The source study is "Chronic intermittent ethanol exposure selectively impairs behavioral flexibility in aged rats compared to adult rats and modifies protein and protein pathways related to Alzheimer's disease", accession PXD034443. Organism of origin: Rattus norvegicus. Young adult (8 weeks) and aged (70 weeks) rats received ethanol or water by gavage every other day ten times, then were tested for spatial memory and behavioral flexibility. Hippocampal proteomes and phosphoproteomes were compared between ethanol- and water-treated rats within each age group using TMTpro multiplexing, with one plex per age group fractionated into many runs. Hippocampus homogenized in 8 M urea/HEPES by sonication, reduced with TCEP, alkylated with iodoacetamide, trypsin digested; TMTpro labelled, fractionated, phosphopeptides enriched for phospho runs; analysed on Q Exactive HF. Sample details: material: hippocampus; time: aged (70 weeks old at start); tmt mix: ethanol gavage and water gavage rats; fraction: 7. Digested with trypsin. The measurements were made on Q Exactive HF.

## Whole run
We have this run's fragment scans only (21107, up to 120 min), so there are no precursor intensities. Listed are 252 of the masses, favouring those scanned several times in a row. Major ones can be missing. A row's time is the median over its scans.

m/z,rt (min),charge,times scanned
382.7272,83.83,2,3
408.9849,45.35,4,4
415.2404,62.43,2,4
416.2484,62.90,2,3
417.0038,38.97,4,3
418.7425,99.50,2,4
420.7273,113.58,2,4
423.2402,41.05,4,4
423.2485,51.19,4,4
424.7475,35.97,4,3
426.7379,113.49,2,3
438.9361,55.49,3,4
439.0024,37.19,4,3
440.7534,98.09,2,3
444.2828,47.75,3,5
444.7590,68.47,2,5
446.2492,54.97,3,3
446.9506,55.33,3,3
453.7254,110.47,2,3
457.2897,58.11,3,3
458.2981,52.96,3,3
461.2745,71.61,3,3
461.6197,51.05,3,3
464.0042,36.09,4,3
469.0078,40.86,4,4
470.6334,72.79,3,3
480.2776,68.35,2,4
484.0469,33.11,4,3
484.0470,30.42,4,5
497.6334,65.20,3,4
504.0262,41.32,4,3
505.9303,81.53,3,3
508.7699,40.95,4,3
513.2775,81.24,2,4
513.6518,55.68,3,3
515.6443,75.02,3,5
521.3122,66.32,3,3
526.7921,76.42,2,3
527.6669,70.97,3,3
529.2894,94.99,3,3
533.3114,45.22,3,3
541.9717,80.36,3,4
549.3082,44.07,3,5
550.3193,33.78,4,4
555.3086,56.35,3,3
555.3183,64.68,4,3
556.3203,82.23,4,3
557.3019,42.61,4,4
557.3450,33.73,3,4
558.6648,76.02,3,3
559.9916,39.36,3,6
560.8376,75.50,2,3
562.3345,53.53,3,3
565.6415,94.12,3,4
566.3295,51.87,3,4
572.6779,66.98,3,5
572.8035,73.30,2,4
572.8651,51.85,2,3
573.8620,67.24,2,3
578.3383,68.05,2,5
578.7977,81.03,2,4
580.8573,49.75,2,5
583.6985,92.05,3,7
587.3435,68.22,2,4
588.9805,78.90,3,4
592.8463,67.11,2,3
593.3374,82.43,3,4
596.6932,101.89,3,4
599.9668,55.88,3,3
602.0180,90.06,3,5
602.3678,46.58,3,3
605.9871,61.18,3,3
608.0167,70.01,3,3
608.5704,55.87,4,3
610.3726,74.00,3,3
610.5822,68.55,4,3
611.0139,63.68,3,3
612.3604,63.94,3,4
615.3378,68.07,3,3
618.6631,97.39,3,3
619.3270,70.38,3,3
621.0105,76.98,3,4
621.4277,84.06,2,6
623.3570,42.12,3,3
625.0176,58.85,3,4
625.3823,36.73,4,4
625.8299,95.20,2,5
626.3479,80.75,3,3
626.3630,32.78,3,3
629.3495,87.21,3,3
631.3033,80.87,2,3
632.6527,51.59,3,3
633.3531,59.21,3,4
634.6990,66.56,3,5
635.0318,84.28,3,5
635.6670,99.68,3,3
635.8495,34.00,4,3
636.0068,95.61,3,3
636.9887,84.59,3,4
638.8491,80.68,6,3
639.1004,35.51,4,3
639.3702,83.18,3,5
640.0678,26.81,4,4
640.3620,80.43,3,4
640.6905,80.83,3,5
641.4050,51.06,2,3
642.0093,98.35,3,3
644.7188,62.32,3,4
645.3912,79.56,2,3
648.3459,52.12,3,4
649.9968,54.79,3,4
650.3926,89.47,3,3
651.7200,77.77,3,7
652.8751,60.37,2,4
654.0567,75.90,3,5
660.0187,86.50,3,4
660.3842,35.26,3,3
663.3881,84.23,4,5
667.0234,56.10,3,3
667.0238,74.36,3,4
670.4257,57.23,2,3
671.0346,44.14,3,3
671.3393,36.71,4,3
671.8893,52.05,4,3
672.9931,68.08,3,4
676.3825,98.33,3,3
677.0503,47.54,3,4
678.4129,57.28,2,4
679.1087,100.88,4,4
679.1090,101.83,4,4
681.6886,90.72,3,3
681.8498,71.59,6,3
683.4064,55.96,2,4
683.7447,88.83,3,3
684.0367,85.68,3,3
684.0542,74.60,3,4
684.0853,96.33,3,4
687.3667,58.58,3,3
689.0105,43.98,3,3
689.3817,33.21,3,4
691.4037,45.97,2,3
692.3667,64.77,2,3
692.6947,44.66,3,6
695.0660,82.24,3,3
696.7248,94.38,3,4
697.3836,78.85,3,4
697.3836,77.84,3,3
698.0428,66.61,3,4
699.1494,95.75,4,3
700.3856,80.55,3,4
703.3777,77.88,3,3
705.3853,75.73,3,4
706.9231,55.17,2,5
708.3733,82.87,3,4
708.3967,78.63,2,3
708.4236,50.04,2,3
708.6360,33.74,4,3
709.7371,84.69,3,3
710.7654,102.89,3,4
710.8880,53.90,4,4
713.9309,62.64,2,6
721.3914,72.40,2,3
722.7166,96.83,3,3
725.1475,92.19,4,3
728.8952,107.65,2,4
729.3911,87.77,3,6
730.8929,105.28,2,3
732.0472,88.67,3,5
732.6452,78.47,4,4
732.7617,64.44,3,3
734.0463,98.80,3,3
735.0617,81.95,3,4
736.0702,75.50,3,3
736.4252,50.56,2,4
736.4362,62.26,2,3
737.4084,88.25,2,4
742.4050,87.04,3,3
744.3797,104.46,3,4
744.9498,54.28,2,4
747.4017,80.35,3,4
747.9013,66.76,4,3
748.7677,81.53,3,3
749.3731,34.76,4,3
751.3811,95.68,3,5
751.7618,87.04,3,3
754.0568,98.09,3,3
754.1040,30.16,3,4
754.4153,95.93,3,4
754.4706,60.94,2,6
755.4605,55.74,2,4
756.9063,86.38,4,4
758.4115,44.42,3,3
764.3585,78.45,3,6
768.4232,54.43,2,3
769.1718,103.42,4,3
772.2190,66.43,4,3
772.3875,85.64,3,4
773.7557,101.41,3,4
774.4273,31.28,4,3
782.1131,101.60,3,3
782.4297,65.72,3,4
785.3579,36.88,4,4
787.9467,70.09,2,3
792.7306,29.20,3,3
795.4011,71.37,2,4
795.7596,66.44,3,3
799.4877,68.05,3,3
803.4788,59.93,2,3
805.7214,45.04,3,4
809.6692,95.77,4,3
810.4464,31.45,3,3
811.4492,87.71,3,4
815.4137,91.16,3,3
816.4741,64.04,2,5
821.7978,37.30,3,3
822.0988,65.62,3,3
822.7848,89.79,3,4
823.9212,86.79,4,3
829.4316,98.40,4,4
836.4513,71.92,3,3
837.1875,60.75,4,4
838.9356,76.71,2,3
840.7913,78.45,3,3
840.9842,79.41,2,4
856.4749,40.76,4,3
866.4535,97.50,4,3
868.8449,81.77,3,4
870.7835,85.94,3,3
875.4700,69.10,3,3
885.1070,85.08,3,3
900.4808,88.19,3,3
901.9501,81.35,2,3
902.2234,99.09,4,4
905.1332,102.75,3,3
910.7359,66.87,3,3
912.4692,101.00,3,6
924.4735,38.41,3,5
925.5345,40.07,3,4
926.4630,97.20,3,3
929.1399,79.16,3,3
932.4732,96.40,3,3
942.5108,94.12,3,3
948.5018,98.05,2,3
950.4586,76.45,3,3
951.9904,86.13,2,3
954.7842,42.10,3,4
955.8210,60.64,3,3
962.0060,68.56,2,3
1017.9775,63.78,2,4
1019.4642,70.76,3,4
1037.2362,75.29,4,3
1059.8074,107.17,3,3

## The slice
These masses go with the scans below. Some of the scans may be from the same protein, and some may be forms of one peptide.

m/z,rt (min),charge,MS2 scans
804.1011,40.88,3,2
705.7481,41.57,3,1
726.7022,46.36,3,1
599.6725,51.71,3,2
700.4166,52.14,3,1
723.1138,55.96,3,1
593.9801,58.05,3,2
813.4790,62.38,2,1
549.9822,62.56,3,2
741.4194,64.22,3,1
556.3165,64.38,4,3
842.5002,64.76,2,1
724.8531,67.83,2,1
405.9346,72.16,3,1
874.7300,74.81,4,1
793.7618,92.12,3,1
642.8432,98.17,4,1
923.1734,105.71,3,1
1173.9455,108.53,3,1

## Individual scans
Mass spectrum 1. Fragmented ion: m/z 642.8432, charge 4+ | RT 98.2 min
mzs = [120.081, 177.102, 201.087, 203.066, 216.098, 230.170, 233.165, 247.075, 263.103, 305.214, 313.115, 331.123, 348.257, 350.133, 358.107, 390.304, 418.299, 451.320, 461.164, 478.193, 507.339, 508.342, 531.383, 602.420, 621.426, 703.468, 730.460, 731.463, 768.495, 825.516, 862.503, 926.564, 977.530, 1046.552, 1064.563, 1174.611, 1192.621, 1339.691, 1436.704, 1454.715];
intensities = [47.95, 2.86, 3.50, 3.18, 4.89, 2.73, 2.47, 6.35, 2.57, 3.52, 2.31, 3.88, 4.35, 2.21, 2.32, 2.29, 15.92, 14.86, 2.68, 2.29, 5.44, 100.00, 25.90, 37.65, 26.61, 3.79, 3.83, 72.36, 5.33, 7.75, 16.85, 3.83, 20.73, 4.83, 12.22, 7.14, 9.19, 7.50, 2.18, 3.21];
Top candidate: [+304.2071]-LLAEMDSQFDSTTGFLGK[+304.2071] (0.99)
Peak labels:
F immonium: 120.081
int AE: 201.087
int DS: 203.066
int SQ: 216.098
int MD: 247.075
int FD: 263.103
intact tag: 305.214
int DSQ-H2O: 313.115
int DSQ: 331.123
int FDS: 350.133
a1: 390.304
b1: 418.299
y1: 451.320
int DSQF: 478.193
y2: 508.342
b2: 531.383
b3: 602.420
y3: 621.426
a4: 703.468
b4: 731.463
y4: 768.495
y5: 825.516
b5: 862.503
y6: 926.564
b6: 977.530
b7-H2O: 1046.552
b7: 1064.563
b8-H2O: 1174.611
b8: 1192.621
b9: 1339.691
b10-H2O: 1436.704
b10: 1454.715

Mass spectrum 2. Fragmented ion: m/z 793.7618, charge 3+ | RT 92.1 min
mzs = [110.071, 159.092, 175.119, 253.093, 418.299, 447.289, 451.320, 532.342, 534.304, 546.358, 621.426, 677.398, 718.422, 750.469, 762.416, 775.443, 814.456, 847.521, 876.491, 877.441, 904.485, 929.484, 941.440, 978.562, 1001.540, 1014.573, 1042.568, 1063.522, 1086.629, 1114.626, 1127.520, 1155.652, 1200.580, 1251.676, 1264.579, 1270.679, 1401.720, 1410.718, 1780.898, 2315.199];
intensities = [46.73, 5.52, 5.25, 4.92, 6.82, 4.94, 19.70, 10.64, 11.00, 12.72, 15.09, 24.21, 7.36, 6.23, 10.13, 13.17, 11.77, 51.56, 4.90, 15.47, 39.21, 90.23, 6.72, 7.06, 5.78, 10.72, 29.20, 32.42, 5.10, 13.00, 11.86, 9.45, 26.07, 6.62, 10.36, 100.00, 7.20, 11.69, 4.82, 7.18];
Top candidate: [+304.2071]-AAVMHDILDMMPEGIK[+304.2071] (0.99)
Peak labels:
H immonium: 110.071
int HD: 253.093
b2: 447.289
y1: 451.320
b3: 546.358
y3: 621.426
b4: 677.398
y4: 750.469
b5: 814.456
y5: 847.521
b6: 929.484
y6: 978.562
a7: 1014.573
b7: 1042.568
b8: 1155.652
b9: 1270.679
b10: 1401.720
Looks chimeric with: [+304.2071]-LNWGEPIHWDLDM[+15.9949]YIR (3+), giving y1 175.119, b2 532.342, b3 718.422, b4 775.443, b5 904.485, y7 941.440, b6 1001.540, b7 1114.626, y8 1127.520, b8 1251.676, y9 1264.579, b12 1780.898

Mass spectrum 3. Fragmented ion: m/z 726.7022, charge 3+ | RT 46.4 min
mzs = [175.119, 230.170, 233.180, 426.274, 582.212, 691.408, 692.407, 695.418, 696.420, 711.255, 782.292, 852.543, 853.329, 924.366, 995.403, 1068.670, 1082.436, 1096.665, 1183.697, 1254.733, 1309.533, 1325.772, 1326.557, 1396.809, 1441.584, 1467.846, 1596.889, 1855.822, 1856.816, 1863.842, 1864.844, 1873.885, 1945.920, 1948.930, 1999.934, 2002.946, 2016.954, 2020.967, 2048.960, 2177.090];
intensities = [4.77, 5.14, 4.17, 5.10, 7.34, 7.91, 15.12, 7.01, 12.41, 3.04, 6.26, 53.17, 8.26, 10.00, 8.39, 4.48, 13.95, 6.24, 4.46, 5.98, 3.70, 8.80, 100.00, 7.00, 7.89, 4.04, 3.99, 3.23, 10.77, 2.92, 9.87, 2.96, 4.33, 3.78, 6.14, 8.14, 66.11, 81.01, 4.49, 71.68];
Top candidate: [+304.2071]-K[+304.2071]DPFSAAAAEC[+57.0215]SC[+57.0215]R (0.99)
Peak labels:
y1: 175.119
y4: 582.212
y5: 711.255
y6: 782.292
b2: 852.543
y7: 853.329
y8: 924.366
y9: 995.403
a4: 1068.670
y10: 1082.436
b4: 1096.665
b5: 1183.697
b6: 1254.733
y12-NH3: 1309.533
b7: 1325.772
y12: 1326.557
b8: 1396.809
y13: 1441.584
b9: 1467.846
b10: 1596.889

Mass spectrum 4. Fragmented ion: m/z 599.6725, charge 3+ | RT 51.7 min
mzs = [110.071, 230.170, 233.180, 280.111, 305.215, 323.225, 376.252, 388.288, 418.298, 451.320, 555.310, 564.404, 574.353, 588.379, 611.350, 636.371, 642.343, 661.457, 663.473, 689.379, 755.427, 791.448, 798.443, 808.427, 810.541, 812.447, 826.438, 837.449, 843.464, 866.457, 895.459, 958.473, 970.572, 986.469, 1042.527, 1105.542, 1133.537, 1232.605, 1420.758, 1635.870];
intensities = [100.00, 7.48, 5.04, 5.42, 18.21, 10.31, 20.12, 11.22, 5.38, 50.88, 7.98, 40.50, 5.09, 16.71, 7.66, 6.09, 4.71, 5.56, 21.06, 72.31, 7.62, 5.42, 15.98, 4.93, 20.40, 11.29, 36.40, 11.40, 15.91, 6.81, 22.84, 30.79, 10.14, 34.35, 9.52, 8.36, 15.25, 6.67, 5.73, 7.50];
Top candidate: [+304.2071]-APTDHC[+57.0215]FVLK[+304.2071] at M+1 (0.99)
Peak labels:
H immonium: 110.071
intact tag: 305.215
b1: 376.252
y1: 451.320
y2: 564.404
b3: 574.353
y3: 663.473
b4: 689.379
a5: 798.443
b5-H2O: 808.427
y4: 810.541
b5: 826.438
a6: 958.473
y5: 970.572
b6: 986.469
a7: 1105.542
b7: 1133.537
b8: 1232.605
y9: 1420.758

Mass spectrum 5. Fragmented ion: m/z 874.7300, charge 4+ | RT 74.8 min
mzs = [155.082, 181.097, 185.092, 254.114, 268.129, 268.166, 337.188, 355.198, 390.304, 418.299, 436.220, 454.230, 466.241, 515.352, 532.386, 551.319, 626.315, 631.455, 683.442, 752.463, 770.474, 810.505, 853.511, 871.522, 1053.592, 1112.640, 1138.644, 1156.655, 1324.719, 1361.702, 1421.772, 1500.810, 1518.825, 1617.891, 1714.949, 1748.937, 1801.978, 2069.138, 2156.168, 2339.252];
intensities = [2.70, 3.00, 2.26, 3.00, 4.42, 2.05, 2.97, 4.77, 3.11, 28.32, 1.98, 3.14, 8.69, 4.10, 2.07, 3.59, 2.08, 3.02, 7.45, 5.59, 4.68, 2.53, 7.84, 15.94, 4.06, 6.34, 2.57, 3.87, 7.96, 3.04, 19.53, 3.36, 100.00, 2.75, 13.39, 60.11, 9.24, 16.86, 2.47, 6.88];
Top candidate: [+304.2071]-LPPASTPTSPSSPGLSPVPPPDK[+304.2071]VDGFSR (0.99)
Peak labels:
int PG: 155.082
int SP: 185.092
int PGL: 268.166
int SPGL: 355.198
a1: 390.304
b1: 418.299
int PPAST: 454.230
y4: 466.241
b2: 515.352
int PGLSPV: 551.319
b4: 683.442
b5-H2O: 752.463
b5: 770.474
b6-H2O: 853.511
b6: 871.522
y7: 1112.640
b9-H2O: 1138.644
b9: 1156.655
y9: 1324.719
y10: 1421.772
y11-H2O: 1500.810
y11: 1518.825
y12: 1617.891
y13: 1714.949
y14: 1801.978
y17: 2069.138
y18: 2156.168

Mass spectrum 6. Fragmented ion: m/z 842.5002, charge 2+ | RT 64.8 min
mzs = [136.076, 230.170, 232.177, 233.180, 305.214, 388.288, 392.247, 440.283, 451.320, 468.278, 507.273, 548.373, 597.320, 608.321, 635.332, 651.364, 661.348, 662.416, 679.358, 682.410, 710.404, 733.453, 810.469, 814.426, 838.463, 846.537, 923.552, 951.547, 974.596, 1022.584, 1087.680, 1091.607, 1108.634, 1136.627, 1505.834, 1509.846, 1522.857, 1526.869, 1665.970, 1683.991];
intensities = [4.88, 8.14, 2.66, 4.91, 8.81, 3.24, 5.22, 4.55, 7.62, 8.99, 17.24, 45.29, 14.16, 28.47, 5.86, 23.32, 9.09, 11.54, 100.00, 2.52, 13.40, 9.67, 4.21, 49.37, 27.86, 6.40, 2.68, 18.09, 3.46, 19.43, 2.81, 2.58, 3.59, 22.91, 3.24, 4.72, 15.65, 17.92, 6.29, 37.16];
Top candidate: [+304.2071]-YELQLANPK[+304.2071] (0.99)
Peak labels:
Y immonium: 136.076
intact tag: 305.214
a1: 440.283
y1: 451.320
b1: 468.278
y2: 548.373
b2: 597.320
y3: 662.416
a3: 682.410
b3: 710.404
y4: 733.453
a4: 810.469
b4: 838.463
y5: 846.537
a5: 923.552
b5: 951.547
y6: 974.596
b6: 1022.584
y7: 1087.680
a7: 1108.634
b7: 1136.627
precursor: 1683.991

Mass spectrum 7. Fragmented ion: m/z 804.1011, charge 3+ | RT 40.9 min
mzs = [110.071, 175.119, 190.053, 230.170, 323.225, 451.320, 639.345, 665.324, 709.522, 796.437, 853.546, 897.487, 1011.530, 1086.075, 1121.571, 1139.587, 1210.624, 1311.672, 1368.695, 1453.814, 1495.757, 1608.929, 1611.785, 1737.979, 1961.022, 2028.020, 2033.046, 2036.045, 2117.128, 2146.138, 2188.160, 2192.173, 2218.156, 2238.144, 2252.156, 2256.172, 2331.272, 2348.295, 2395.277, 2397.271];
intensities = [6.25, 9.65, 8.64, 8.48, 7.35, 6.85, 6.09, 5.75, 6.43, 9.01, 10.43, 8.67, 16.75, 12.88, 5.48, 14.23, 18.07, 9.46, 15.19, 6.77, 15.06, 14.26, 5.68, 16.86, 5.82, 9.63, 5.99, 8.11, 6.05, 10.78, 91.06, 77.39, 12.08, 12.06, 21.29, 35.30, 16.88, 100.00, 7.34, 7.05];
Top candidate: [+304.2071]-K[+304.2071]DTM[+15.9949]TAQNTGVSTLYR (0.60)
Peak labels:
y1: 175.119
y5: 639.345
a1: 709.522
y10-NH3: 1121.571
b15-H2O: 2218.156

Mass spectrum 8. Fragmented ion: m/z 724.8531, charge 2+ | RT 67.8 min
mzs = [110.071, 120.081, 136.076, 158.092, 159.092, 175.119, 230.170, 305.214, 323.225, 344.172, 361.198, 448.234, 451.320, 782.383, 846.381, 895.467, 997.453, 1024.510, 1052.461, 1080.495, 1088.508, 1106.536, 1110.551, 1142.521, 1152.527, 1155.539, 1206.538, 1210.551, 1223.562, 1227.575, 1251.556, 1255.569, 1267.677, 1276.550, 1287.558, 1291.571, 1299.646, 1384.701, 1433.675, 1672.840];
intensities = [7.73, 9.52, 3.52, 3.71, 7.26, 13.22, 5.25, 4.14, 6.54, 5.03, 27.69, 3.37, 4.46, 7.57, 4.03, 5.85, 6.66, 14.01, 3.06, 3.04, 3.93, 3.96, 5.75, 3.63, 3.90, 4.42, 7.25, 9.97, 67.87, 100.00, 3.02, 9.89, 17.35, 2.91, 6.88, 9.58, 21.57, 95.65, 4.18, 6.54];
Top candidate: [+304.2071]-M[+15.9949]C[+57.0215]SFLEWR (0.99)
Peak labels:
F immonium: 120.081
y1-NH3: 158.092
W immonium: 159.092
y1: 175.119
intact tag: 305.214
y2-NH3: 344.172
y2: 361.198
b4-CH4SO: 782.383
b4: 846.381
b5-CH4SO: 895.467
y7: 997.453
b6-CH4SO: 1024.510
b6: 1088.508

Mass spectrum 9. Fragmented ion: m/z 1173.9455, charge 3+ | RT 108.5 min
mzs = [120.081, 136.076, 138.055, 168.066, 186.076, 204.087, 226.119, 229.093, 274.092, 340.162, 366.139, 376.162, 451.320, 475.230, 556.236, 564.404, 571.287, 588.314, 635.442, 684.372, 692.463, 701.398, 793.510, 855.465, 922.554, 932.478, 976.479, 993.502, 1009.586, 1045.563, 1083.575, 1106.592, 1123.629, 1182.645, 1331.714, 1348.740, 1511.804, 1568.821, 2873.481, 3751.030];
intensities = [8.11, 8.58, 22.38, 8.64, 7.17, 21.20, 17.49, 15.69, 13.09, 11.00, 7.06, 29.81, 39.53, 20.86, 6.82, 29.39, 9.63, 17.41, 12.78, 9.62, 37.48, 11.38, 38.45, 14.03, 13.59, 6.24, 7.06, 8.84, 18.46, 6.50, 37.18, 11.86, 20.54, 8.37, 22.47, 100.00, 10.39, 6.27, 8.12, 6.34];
Top candidate: NNFVLIYELLDEILDFGYPQNSETGALK[+304.2071] (0.99)
Peak labels:
F immonium: 120.081
Y immonium: 136.076
int PQ: 226.119
b2: 229.093
int PQN: 340.162
b3: 376.162
y1: 451.320
b4: 475.230
int PQNSE: 556.236
y2: 564.404
b5-NH3: 571.287
b5: 588.314
y3: 635.442
b6-NH3: 684.372
y4: 692.463
b6: 701.398
y5: 793.510
y6: 922.554
b8-NH3: 976.479
b8: 993.502
y7: 1009.586
b9: 1106.592
y8: 1123.629
y10-NH3: 1331.714
y10: 1348.740
y11: 1511.804
y12: 1568.821

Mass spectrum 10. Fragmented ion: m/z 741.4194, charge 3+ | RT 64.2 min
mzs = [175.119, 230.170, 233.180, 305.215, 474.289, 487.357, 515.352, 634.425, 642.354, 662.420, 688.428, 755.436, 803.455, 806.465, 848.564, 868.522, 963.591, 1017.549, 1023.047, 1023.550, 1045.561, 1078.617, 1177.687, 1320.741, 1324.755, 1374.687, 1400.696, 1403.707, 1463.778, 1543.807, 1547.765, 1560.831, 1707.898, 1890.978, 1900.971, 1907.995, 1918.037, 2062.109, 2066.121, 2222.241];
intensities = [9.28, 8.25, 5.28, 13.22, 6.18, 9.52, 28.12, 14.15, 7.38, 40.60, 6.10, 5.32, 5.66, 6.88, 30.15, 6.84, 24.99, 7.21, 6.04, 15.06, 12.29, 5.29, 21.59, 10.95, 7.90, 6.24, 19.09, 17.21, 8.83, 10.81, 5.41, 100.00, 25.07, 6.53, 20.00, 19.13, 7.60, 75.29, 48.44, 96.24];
Top candidate: [+304.2071]-PLFPGNDVDDQLK[+304.2071]R (0.99)
Peak labels:
y1: 175.119
intact tag: 305.215
a2: 487.357
b2: 515.352
a3: 634.425
b3: 662.420
y4: 848.564
y5: 963.591
b7: 1045.561
y6: 1078.617
y7: 1177.687
b10: 1374.687
y10: 1463.778
y11-NH3: 1543.807
y11: 1560.831
y12: 1707.898
precursor: 2222.241

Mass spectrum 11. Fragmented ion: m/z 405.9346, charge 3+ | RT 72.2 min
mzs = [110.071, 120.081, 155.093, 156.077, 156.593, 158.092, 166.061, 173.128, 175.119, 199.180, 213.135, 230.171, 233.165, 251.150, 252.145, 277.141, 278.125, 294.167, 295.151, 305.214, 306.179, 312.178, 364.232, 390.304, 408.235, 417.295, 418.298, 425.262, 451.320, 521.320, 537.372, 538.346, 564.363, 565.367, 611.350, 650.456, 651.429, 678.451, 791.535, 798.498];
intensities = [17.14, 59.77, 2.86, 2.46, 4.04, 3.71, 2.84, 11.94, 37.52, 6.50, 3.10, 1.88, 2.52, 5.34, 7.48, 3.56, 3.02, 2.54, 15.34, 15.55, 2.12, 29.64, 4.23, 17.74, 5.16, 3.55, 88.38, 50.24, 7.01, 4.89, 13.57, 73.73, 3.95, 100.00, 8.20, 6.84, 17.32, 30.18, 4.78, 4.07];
Top candidate: [+304.2071]-LFILIHR (0.99)
Peak labels:
H immonium: 110.071
F immonium: 120.081
y2++: 156.593
y1-NH3: 158.092
y1: 175.119
y3++: 213.135
int IH: 251.150
y2-H2O: 294.167
y2-NH3: 295.151
intact tag: 305.214
y2: 312.178
int LIH: 364.232
a1: 390.304
y3-NH3: 408.235
b1: 418.298
y3: 425.262
y4-NH3: 521.320
a2: 537.372
y4: 538.346
b2: 565.367
a3: 650.456
y5: 651.429
b3: 678.451
b4: 791.535
y6: 798.498

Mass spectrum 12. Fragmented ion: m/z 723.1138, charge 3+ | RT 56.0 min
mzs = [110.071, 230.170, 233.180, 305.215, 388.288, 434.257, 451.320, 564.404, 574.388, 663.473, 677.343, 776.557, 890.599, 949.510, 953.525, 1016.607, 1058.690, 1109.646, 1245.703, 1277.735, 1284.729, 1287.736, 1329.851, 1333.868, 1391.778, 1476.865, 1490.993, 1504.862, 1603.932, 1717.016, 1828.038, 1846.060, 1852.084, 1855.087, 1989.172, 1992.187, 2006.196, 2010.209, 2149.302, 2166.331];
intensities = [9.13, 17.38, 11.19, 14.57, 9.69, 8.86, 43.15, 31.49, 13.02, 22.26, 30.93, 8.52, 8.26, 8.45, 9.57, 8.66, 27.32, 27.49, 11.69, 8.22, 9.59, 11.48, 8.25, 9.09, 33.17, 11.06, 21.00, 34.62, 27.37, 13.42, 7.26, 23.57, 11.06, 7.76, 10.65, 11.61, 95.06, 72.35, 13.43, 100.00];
Top candidate: [+304.2071]-EQDK[+304.2071]PANLVLK[+304.2071] (0.99)
Peak labels:
intact tag: 305.215
b1: 434.257
y1: 451.320
y2: 564.404
y3: 663.473
b3: 677.343
y4: 776.557
y5: 890.599
y7: 1058.690
b4: 1109.646
b6: 1277.735
b7: 1391.778
a8: 1476.865
y8: 1490.993
b8: 1504.862
b9: 1603.932
b10: 1717.016

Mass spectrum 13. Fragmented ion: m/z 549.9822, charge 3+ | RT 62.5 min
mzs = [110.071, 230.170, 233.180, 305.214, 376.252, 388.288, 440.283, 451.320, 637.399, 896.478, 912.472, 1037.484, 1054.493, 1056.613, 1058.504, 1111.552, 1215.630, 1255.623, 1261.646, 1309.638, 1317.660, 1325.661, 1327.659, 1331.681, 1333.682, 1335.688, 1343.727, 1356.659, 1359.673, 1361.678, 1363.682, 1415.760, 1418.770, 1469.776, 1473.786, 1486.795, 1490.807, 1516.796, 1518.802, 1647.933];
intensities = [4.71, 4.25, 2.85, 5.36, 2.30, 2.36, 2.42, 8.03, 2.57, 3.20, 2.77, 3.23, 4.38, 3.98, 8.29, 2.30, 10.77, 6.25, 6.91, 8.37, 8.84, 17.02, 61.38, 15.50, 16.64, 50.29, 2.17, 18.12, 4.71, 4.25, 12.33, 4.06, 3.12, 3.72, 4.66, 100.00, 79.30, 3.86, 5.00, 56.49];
Top candidate: [+304.2071]-ASENAIVWK[+304.2071] + a sodium ion in place of a proton (+21.982 Da) (site open) (0.35)
Peak labels:
intact tag: 305.214
b1: 376.252
y1: 451.320
y2: 637.399
b6: 912.472
precursor: 1647.933

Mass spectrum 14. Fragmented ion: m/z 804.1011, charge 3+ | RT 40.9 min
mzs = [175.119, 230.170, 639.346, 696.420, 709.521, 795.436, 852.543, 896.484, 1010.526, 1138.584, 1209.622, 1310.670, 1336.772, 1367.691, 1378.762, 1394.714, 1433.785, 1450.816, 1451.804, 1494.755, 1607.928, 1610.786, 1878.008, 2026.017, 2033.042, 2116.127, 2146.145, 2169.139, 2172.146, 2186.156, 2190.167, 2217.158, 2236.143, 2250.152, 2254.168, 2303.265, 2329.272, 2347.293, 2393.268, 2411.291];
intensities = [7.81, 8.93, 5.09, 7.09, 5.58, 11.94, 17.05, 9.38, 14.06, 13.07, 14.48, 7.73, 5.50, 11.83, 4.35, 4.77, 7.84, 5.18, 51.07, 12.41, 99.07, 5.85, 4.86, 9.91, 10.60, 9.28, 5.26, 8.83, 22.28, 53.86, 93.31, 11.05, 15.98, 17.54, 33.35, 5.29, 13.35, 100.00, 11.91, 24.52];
Top candidate: [+304.2071]-K[+304.2071]DTM[+15.9949]TAQNTGVSTLYR (0.99)
Peak labels:
y1: 175.119
y5: 639.346
a1: 709.521
y7: 795.436
b2: 852.543
y8: 896.484
y9: 1010.526
y10: 1138.584
y11: 1209.622
y12: 1310.670
b7-CH4SO: 1336.772
b8-CH4SO: 1450.816
y14-CH4SO: 1494.755

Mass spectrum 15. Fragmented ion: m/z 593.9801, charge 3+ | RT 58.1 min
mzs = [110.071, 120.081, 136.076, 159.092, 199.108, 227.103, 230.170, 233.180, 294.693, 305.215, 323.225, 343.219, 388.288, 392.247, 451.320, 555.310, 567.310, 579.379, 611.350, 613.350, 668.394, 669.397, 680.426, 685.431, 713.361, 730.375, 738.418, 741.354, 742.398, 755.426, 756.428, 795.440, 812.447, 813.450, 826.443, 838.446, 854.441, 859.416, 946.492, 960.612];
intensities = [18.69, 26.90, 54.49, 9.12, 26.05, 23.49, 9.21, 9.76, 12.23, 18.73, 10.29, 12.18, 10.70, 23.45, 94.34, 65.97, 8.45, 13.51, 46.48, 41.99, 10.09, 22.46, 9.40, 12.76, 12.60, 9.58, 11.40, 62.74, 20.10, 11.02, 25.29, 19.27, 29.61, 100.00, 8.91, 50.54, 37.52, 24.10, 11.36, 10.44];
Top candidate: [+304.2071]-SYLSGMPEC[+57.0215]K[+304.2071] (0.99)
Peak labels:
Y immonium: 136.076
intact tag: 305.215
b1: 392.247
y1: 451.320
b2: 555.310
y2: 611.350
b3: 668.394
b4: 755.426
b5: 812.447

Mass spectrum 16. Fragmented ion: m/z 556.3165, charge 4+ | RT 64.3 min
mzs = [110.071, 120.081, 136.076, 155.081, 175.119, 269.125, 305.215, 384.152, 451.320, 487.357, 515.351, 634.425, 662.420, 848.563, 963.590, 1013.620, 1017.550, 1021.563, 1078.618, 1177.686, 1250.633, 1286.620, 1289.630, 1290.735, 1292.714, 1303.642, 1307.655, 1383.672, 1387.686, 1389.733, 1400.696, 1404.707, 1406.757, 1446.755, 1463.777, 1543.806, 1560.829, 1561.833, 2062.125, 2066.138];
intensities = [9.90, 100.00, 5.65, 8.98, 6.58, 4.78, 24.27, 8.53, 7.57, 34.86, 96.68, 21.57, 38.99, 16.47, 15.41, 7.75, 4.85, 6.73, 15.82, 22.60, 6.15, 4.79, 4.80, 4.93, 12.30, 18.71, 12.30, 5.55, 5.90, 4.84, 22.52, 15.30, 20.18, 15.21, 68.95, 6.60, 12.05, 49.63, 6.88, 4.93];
Same neutral mass as scan 10, in a different charge state and at about the same time. Recurring here: that scan's b3, y1, y4, y5, y6, y7, y10 and y11.
Top candidate: [+304.2071]-PLFPGNDVDDQLK[+304.2071]R (0.99)
Peak labels:
F immonium: 120.081
int PG: 155.081
y1: 175.119
int PGN: 269.125
intact tag: 305.215
int PGND: 384.152
a2: 487.357
b2: 515.351
a3: 634.425
b3: 662.420
y4: 848.563
y5: 963.590
y6: 1078.618
y7: 1177.686
y8: 1292.714
y9-NH3: 1389.733
y9: 1406.757
y10-NH3: 1446.755
y10: 1463.777
y11-NH3: 1543.806
y11: 1560.829

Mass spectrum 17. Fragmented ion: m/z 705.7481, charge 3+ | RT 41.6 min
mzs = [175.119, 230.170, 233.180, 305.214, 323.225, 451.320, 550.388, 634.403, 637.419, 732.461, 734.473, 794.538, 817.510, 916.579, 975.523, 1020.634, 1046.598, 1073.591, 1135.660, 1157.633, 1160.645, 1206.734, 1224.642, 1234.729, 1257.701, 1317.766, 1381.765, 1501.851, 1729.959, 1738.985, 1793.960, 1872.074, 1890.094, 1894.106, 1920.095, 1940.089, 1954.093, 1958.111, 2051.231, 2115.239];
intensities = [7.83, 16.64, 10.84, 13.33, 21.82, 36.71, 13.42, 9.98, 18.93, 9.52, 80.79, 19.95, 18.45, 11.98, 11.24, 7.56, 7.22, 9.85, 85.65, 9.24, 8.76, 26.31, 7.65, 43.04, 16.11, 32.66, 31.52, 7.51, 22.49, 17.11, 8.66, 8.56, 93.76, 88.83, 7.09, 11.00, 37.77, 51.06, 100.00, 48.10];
Top candidate: [+304.2071]-GK[+304.2071]PEDVM[+15.9949]PSVK[+304.2071] (0.99)
Peak labels:
intact tag: 305.214
y1: 451.320
y2: 550.388
y3: 637.419
y4: 734.473
b2: 794.538
y5-CH4SO: 817.510
y6-CH4SO: 916.579
b4: 1020.634
b5: 1135.660
y8-CH4SO: 1160.645
a6: 1206.734
y8: 1224.642
b6: 1234.729
y9-CH4SO: 1257.701
b7-CH4SO: 1317.766
b7: 1381.765
b9-CH4SO: 1501.851
precursor: 2115.239

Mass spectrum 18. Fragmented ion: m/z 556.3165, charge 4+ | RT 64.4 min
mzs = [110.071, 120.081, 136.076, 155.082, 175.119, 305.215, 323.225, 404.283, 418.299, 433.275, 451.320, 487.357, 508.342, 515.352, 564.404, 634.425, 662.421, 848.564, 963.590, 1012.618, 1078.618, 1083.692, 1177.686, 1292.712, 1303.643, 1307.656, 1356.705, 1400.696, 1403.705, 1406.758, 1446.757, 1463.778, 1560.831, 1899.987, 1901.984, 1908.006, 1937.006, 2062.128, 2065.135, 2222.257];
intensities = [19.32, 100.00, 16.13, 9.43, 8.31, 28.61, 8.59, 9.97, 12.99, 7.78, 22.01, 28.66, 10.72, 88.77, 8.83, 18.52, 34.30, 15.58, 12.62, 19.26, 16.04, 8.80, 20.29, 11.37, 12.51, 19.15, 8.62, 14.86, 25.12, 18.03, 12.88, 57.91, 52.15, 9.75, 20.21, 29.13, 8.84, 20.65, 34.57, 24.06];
Same precursor as scan 16 and at about the same time. Recurring here: scan 16's y4, y5, y6, y7, y8, y9, y10 and y11.
Top candidate: [+304.2071]-PLFPGNDVDDQLK[+304.2071]R (0.99)
Peak labels:
F immonium: 120.081
int PG: 155.082
y1: 175.119
intact tag: 305.215
a2: 487.357
b2: 515.352
a3: 634.425
b3: 662.421
y4: 848.564
y5: 963.590
y6: 1078.618
y7: 1177.686
y8: 1292.712
y9: 1406.758
y10-NH3: 1446.757
y10: 1463.778
y11: 1560.831
precursor: 2222.257

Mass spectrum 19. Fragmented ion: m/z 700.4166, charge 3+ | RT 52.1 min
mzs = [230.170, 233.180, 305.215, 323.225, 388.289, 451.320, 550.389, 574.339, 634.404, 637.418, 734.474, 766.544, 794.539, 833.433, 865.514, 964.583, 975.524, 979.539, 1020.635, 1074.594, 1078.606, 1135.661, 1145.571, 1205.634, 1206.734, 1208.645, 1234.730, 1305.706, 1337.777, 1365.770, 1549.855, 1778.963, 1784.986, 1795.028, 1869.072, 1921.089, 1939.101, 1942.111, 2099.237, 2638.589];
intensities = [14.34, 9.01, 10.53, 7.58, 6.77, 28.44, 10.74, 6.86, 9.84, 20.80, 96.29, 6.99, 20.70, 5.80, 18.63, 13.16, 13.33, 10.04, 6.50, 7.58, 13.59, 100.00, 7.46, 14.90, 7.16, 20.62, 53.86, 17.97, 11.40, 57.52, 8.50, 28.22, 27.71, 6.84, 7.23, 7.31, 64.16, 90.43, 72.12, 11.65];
Against scan 17, this peptide measures about 15.99 Da lighter. Shared peaks include scan 17's b2, b4, b5, b6, y1, y2, y3 and y4. Moved by the same mass: that scan's b7 to 1365.770, y8 to 1208.645.
Top candidate: [+304.2071]-GK[+304.2071]PEDVMPSVK[+304.2071] (0.99)
Peak labels:
intact tag: 305.215
y1: 451.320
y2: 550.389
y3: 637.418
y4: 734.474
a2: 766.544
b2: 794.539
y5: 865.514
y6: 964.583
b4: 1020.635
b5: 1135.661
a6: 1206.734
y8: 1208.645
b6: 1234.730
y9: 1305.706
a7: 1337.777
b7: 1365.770
b9: 1549.855
precursor: 2099.237

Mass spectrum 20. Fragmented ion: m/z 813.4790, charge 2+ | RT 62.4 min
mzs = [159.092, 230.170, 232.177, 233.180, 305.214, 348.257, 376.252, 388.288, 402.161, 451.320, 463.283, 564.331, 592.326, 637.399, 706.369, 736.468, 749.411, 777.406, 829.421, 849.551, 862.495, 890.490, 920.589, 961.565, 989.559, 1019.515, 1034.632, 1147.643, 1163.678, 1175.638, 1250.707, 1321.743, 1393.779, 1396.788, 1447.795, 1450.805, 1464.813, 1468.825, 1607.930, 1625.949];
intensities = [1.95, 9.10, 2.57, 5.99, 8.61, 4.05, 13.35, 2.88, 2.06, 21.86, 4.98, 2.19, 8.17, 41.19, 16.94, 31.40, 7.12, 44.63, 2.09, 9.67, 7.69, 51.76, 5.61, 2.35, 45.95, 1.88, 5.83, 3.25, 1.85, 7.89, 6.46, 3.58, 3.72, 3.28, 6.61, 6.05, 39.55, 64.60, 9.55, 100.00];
Top candidate: [+304.2071]-ASENAIVWK[+304.2071] (0.99)
Peak labels:
W immonium: 159.092
intact tag: 305.214
a1: 348.257
b1: 376.252
int SENA: 402.161
y1: 451.320
b2: 463.283
a3: 564.331
b3: 592.326
y2: 637.399
b4: 706.369
y3: 736.468
a5: 749.411
b5: 777.406
y4: 849.551
a6: 862.495
b6: 890.490
y5: 920.589
a7: 961.565
b7: 989.559
y6: 1034.632
a8: 1147.643
y7: 1163.678
b8: 1175.638
y8: 1250.707
precursor: 1625.949

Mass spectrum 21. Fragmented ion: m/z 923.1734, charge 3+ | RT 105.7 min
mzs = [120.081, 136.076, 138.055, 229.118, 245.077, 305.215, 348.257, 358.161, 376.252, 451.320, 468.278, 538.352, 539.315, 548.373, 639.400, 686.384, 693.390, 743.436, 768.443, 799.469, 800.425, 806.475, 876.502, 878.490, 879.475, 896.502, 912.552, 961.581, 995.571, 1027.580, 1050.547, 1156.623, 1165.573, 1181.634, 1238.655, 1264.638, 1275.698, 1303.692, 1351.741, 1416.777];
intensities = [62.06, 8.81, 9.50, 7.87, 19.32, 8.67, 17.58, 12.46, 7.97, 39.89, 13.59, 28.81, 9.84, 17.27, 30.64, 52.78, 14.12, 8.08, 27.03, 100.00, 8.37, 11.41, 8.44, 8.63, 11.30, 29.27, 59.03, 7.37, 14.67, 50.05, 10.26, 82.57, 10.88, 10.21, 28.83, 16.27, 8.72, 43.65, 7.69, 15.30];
Top candidate: [+304.2071]-AYFILDEFLLGGEVQETSK[+304.2071] (0.99)
Peak labels:
F immonium: 120.081
Y immonium: 136.076
int LD: 229.118
int DE: 245.077
intact tag: 305.215
a1: 348.257
int LDE: 358.161
b1: 376.252
y1: 451.320
y2: 538.352
b2: 539.315
y3: 639.400
b3: 686.384
y4: 768.443
b4: 799.469
y5-H2O: 878.490
y5-NH3: 879.475
y5: 896.502
b5: 912.552
y6: 995.571
b6: 1027.580
b7: 1156.623
y8: 1181.634
y9: 1238.655
a8: 1275.698
b8: 1303.692
y10: 1351.741
b9: 1416.777

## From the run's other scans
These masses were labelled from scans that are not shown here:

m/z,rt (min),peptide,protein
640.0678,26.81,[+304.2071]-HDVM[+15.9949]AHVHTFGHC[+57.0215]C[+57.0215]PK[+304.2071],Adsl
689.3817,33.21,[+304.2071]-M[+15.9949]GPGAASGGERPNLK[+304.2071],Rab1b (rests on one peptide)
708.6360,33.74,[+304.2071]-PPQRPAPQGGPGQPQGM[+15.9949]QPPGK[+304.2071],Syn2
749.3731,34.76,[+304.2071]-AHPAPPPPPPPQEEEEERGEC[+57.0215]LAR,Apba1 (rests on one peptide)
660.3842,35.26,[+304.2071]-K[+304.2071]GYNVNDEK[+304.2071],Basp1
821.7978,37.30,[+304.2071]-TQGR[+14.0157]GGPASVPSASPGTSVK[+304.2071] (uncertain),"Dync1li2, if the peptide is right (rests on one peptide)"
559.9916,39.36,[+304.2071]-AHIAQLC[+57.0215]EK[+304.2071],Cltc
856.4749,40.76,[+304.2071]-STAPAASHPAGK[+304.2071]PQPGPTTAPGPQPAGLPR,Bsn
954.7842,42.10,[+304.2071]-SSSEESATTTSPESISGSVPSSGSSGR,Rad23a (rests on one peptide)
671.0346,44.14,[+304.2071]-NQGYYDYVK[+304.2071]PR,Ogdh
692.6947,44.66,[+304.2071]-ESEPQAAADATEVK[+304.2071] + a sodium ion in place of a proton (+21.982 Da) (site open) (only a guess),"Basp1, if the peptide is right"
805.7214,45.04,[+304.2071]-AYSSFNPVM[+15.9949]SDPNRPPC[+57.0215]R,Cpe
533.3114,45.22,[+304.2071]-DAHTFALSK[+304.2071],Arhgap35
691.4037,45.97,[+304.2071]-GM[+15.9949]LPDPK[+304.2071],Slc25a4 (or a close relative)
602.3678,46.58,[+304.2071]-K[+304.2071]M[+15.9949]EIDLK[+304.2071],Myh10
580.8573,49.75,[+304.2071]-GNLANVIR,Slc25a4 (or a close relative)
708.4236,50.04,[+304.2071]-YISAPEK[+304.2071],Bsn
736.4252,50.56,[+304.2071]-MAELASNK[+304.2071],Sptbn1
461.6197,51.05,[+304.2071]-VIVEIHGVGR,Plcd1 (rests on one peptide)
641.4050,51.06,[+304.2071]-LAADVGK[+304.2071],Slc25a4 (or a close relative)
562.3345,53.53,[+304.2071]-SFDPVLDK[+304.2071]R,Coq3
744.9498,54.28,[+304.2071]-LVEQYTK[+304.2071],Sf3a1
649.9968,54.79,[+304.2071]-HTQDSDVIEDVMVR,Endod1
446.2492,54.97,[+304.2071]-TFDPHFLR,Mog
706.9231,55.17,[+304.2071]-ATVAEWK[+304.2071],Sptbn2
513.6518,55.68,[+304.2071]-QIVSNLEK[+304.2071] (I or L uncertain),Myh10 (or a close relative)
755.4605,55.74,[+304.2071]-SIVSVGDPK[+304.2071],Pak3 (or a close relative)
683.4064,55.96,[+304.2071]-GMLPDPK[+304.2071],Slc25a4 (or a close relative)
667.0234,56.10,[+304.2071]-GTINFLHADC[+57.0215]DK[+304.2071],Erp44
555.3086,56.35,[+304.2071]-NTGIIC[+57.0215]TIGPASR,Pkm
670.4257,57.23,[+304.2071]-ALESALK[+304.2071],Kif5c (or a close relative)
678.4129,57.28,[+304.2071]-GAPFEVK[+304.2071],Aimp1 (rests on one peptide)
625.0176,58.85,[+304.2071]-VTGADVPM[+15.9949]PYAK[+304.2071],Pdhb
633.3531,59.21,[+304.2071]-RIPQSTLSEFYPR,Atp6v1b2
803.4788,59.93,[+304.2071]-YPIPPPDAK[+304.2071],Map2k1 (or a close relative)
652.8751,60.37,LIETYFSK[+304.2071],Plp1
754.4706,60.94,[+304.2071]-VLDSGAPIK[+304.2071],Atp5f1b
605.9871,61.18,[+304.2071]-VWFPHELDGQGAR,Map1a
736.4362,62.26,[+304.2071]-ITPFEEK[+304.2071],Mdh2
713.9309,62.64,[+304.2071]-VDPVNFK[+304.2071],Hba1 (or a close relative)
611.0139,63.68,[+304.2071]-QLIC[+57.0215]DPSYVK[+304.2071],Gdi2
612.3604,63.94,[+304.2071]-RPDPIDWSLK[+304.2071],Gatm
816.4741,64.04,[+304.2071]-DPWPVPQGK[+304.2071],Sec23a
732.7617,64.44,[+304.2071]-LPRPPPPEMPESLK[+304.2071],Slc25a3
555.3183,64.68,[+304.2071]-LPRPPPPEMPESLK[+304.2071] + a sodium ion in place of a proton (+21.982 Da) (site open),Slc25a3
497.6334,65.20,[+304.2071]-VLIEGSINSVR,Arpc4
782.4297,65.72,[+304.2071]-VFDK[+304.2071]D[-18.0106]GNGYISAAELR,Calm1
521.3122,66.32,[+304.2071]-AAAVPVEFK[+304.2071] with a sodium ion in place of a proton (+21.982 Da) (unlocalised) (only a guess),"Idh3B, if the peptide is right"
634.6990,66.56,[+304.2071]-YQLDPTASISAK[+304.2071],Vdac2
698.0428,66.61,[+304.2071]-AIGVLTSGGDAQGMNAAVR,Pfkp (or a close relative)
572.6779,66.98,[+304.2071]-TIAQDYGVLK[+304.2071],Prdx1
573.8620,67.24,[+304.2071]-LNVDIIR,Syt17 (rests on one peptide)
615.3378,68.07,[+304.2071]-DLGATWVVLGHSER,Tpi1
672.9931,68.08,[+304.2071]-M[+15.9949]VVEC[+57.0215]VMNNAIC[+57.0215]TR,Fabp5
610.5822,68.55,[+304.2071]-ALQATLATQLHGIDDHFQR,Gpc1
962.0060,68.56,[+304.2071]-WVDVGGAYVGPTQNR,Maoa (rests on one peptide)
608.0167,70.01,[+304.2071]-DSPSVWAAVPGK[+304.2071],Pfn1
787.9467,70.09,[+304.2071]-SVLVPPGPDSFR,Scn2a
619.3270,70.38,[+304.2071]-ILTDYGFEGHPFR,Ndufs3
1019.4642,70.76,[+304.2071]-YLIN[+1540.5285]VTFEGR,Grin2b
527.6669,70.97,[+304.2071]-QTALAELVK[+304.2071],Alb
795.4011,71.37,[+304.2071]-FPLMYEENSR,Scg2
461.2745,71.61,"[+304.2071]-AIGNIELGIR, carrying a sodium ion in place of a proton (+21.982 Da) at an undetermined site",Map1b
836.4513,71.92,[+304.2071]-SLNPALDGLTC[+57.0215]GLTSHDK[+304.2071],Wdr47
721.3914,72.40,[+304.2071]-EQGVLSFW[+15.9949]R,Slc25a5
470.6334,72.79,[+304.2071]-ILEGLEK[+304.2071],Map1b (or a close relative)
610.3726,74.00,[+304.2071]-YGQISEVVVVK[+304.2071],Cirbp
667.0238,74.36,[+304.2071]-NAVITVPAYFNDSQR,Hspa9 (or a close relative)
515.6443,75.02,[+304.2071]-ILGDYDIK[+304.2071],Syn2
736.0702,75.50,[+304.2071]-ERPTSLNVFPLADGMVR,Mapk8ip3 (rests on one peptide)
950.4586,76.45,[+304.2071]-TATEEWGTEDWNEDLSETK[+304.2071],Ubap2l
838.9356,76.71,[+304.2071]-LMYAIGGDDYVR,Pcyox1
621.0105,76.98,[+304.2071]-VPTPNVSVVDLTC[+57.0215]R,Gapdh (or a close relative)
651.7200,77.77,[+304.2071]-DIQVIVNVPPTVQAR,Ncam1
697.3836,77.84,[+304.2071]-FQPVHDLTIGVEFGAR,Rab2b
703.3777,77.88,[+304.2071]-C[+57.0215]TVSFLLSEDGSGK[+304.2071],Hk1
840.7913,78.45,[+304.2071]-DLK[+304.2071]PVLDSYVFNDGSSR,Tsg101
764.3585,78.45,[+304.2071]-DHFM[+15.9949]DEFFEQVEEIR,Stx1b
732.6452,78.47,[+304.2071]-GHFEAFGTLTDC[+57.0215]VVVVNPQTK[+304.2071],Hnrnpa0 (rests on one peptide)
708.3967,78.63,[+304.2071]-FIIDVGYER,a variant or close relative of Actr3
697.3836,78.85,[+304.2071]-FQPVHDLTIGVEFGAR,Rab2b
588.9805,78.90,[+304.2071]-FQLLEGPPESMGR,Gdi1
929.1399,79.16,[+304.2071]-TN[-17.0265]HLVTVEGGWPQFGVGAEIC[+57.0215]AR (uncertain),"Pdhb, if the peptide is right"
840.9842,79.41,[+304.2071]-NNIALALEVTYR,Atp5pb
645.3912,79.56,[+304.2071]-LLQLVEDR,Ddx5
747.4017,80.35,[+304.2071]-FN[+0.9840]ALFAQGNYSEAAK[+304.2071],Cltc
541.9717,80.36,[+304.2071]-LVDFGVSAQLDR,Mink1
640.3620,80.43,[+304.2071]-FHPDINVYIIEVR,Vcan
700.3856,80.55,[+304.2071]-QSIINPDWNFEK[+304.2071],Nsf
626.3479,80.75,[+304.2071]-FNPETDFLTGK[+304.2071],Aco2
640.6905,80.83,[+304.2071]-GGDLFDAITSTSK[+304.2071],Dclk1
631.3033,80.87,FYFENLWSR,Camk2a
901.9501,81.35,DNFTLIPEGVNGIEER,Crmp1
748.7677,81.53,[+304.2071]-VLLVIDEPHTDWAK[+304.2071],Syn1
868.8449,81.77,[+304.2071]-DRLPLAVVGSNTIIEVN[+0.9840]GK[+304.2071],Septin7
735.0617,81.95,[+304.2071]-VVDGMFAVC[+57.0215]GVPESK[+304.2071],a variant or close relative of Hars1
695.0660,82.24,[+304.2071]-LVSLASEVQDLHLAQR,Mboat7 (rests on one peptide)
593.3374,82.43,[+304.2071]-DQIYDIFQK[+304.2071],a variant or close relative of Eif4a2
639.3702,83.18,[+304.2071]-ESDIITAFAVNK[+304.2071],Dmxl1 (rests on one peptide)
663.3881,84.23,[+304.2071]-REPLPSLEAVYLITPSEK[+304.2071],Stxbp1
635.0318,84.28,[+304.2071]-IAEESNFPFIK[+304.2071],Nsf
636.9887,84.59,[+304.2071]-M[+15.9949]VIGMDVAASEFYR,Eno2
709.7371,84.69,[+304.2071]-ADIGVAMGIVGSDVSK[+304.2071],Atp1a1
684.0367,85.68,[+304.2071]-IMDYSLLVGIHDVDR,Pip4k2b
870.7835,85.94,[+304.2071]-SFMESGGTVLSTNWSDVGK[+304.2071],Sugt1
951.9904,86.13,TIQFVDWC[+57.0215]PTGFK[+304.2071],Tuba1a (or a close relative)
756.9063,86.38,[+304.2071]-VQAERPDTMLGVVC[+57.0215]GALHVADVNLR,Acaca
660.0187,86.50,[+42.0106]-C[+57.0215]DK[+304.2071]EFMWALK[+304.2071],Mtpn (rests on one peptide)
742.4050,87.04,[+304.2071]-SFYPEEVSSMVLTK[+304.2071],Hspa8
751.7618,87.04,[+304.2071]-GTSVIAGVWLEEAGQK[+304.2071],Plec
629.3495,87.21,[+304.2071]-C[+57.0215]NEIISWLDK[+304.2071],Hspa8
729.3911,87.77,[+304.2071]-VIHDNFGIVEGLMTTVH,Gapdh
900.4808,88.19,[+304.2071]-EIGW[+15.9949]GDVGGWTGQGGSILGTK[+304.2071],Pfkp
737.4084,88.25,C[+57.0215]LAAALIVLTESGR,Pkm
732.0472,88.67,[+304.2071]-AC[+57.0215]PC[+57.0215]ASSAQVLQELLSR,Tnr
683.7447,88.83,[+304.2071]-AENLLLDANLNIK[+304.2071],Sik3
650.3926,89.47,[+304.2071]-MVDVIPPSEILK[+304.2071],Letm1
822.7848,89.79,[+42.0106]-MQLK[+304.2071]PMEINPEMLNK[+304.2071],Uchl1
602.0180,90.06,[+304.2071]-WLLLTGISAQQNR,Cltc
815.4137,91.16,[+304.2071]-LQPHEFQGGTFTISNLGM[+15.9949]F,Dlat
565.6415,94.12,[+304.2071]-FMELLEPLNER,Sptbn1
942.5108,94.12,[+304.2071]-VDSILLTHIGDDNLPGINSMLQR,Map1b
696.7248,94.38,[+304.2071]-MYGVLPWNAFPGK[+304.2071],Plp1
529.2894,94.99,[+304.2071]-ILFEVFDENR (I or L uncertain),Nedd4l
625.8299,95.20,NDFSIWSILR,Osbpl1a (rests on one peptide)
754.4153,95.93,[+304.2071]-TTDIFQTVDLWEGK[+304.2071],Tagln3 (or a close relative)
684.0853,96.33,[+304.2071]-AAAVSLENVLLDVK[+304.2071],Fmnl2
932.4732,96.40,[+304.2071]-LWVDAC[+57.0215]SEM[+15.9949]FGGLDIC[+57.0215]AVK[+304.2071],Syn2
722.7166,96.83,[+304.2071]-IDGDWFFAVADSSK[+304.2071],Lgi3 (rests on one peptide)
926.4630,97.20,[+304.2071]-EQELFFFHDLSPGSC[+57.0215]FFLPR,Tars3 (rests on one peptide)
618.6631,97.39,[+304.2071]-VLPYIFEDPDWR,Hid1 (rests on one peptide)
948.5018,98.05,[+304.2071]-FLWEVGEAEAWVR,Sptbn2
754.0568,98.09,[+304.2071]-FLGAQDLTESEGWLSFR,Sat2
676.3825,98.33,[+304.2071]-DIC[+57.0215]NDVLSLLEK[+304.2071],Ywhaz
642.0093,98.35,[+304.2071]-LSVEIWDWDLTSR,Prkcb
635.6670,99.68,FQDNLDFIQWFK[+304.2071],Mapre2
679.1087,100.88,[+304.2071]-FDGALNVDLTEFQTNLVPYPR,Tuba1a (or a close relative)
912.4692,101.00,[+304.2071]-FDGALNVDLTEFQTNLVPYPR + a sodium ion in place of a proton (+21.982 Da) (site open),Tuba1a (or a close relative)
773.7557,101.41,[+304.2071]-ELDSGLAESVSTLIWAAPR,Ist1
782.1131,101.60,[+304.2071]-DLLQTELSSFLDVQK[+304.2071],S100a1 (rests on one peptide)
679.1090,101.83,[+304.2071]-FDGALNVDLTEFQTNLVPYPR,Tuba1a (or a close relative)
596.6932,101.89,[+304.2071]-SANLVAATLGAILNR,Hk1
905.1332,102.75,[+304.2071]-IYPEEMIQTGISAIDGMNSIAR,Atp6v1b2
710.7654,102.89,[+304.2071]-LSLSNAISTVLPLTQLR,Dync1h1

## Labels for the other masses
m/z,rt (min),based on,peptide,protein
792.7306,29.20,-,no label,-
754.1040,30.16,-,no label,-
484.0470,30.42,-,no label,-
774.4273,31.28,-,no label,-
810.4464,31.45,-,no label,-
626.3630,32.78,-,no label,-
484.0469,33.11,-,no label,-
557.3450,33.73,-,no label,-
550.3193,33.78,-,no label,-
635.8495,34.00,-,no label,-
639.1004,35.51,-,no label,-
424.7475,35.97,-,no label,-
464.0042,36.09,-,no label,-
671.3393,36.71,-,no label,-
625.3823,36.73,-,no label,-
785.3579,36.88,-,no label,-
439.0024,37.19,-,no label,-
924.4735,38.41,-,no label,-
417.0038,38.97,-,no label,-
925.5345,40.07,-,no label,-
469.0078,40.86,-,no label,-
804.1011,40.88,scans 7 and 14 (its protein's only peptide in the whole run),[+304.2071]-K[+304.2071]DTM[+15.9949]TAQNTGVSTLYR,Ctnnd2 (rests on one peptide)
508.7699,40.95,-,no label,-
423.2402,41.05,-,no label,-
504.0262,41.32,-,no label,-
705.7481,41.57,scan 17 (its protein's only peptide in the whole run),[+304.2071]-GK[+304.2071]PEDVM[+15.9949]PSVK[+304.2071],Ubfd1 (rests on one peptide)
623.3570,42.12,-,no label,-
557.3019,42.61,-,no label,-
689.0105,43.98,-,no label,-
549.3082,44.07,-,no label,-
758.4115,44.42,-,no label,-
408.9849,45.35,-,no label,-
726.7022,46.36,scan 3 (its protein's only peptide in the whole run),[+304.2071]-K[+304.2071]DPFSAAAAEC[+57.0215]SC[+57.0215]R,Ggt7 (rests on one peptide)
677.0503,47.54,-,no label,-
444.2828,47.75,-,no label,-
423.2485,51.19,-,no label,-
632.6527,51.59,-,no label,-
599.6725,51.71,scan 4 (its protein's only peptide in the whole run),[+304.2071]-APTDHC[+57.0215]FVLK[+304.2071] at M+1,Apbb1ip (rests on one peptide)
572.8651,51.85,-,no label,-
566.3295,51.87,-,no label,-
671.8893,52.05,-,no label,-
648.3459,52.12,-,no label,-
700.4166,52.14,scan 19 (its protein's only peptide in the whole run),[+304.2071]-GK[+304.2071]PEDVMPSVK[+304.2071],Ubfd1 (rests on one peptide)
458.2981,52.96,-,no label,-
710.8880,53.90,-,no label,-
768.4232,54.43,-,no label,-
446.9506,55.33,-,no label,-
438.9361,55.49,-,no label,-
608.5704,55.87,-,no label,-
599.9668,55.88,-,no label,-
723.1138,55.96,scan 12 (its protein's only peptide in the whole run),[+304.2071]-EQDK[+304.2071]PANLVLK[+304.2071],Ppil4 (rests on one peptide)
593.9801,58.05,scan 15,[+304.2071]-SYLSGMPEC[+57.0215]K[+304.2071],Ap2m1
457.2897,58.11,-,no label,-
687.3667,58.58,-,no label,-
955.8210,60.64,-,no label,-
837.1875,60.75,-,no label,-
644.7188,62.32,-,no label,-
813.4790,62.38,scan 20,[+304.2071]-ASENAIVWK[+304.2071],Ap2m1
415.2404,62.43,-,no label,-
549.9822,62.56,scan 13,"[+304.2071]-ASENAIVWK[+304.2071] and a sodium ion in place of a proton (+21.982 Da), position not fixed by the fragments (only a guess)","Ap2m1, if the peptide is right"
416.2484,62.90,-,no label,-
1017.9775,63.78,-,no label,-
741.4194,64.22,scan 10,[+304.2071]-PLFPGNDVDDQLK[+304.2071]R,Cdk5
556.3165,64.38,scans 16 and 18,[+304.2071]-PLFPGNDVDDQLK[+304.2071]R,Cdk5
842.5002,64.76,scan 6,[+304.2071]-YELQLANPK[+304.2071],Prpf8
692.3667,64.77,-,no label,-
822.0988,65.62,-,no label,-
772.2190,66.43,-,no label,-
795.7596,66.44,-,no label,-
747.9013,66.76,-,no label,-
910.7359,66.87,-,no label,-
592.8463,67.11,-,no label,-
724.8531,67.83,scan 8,[+304.2071]-M[+15.9949]C[+57.0215]SFLEWR,Ap1s1
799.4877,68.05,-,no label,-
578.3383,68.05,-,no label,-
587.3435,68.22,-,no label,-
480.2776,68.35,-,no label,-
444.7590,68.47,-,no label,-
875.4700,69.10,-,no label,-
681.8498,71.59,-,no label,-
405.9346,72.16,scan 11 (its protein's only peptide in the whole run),[+304.2071]-LFILIHR,Lyst (rests on one peptide)
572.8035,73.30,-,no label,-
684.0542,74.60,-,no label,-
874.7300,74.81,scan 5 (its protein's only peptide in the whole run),[+304.2071]-LPPASTPTSPSSPGLSPVPPPDK[+304.2071]VDGFSR,Ppp2r5b (rests on one peptide)
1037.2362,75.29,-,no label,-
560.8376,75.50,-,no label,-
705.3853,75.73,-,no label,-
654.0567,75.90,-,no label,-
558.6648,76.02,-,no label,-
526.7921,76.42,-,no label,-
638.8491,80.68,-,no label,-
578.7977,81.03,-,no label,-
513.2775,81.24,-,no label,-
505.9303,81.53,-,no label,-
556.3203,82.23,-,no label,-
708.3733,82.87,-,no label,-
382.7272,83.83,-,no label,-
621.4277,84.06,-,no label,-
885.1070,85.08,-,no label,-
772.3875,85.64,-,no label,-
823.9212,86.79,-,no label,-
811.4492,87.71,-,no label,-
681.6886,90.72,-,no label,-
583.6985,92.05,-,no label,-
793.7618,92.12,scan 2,[+304.2071]-AAVMHDILDMMPEGIK[+304.2071],Prpf8
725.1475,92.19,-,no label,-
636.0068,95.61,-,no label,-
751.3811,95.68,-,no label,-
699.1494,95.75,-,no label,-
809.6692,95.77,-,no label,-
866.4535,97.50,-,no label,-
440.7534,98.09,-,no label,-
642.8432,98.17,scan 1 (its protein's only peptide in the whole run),[+304.2071]-LLAEMDSQFDSTTGFLGK[+304.2071],Bet1 (rests on one peptide)
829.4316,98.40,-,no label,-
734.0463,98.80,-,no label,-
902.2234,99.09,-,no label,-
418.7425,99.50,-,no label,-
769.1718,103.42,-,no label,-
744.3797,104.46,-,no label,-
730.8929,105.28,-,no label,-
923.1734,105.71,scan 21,[+304.2071]-AYFILDEFLLGGEVQETSK[+304.2071],a variant or close relative of Ap1s1
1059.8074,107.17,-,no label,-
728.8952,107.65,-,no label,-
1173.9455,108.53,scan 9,NNFVLIYELLDEILDFGYPQNSETGALK[+304.2071],Ap2m1
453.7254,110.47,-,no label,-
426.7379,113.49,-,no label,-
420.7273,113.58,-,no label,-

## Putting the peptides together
- Scans 2 and 6: 2 peptides of Pre-mRNA-processing-splicing factor 8 (Prpf8, G3V6H2). These scans cover residues 687-702 and 2294-2302 of its 2335 residues.
- Scans 8 and 21: 2 peptides of Adaptor related protein complex 1 subunit sigma 1 (Ap1s1, A0ABK0LEE5) or of its close relatives.
- Scans 9, 15 and 20: 3 peptides of AP-2 complex subunit mu (Ap2m1, P84092). These scans cover residues 103-130, 204-213 and 346-354 of its 435 residues. Scan 13 may belong here too.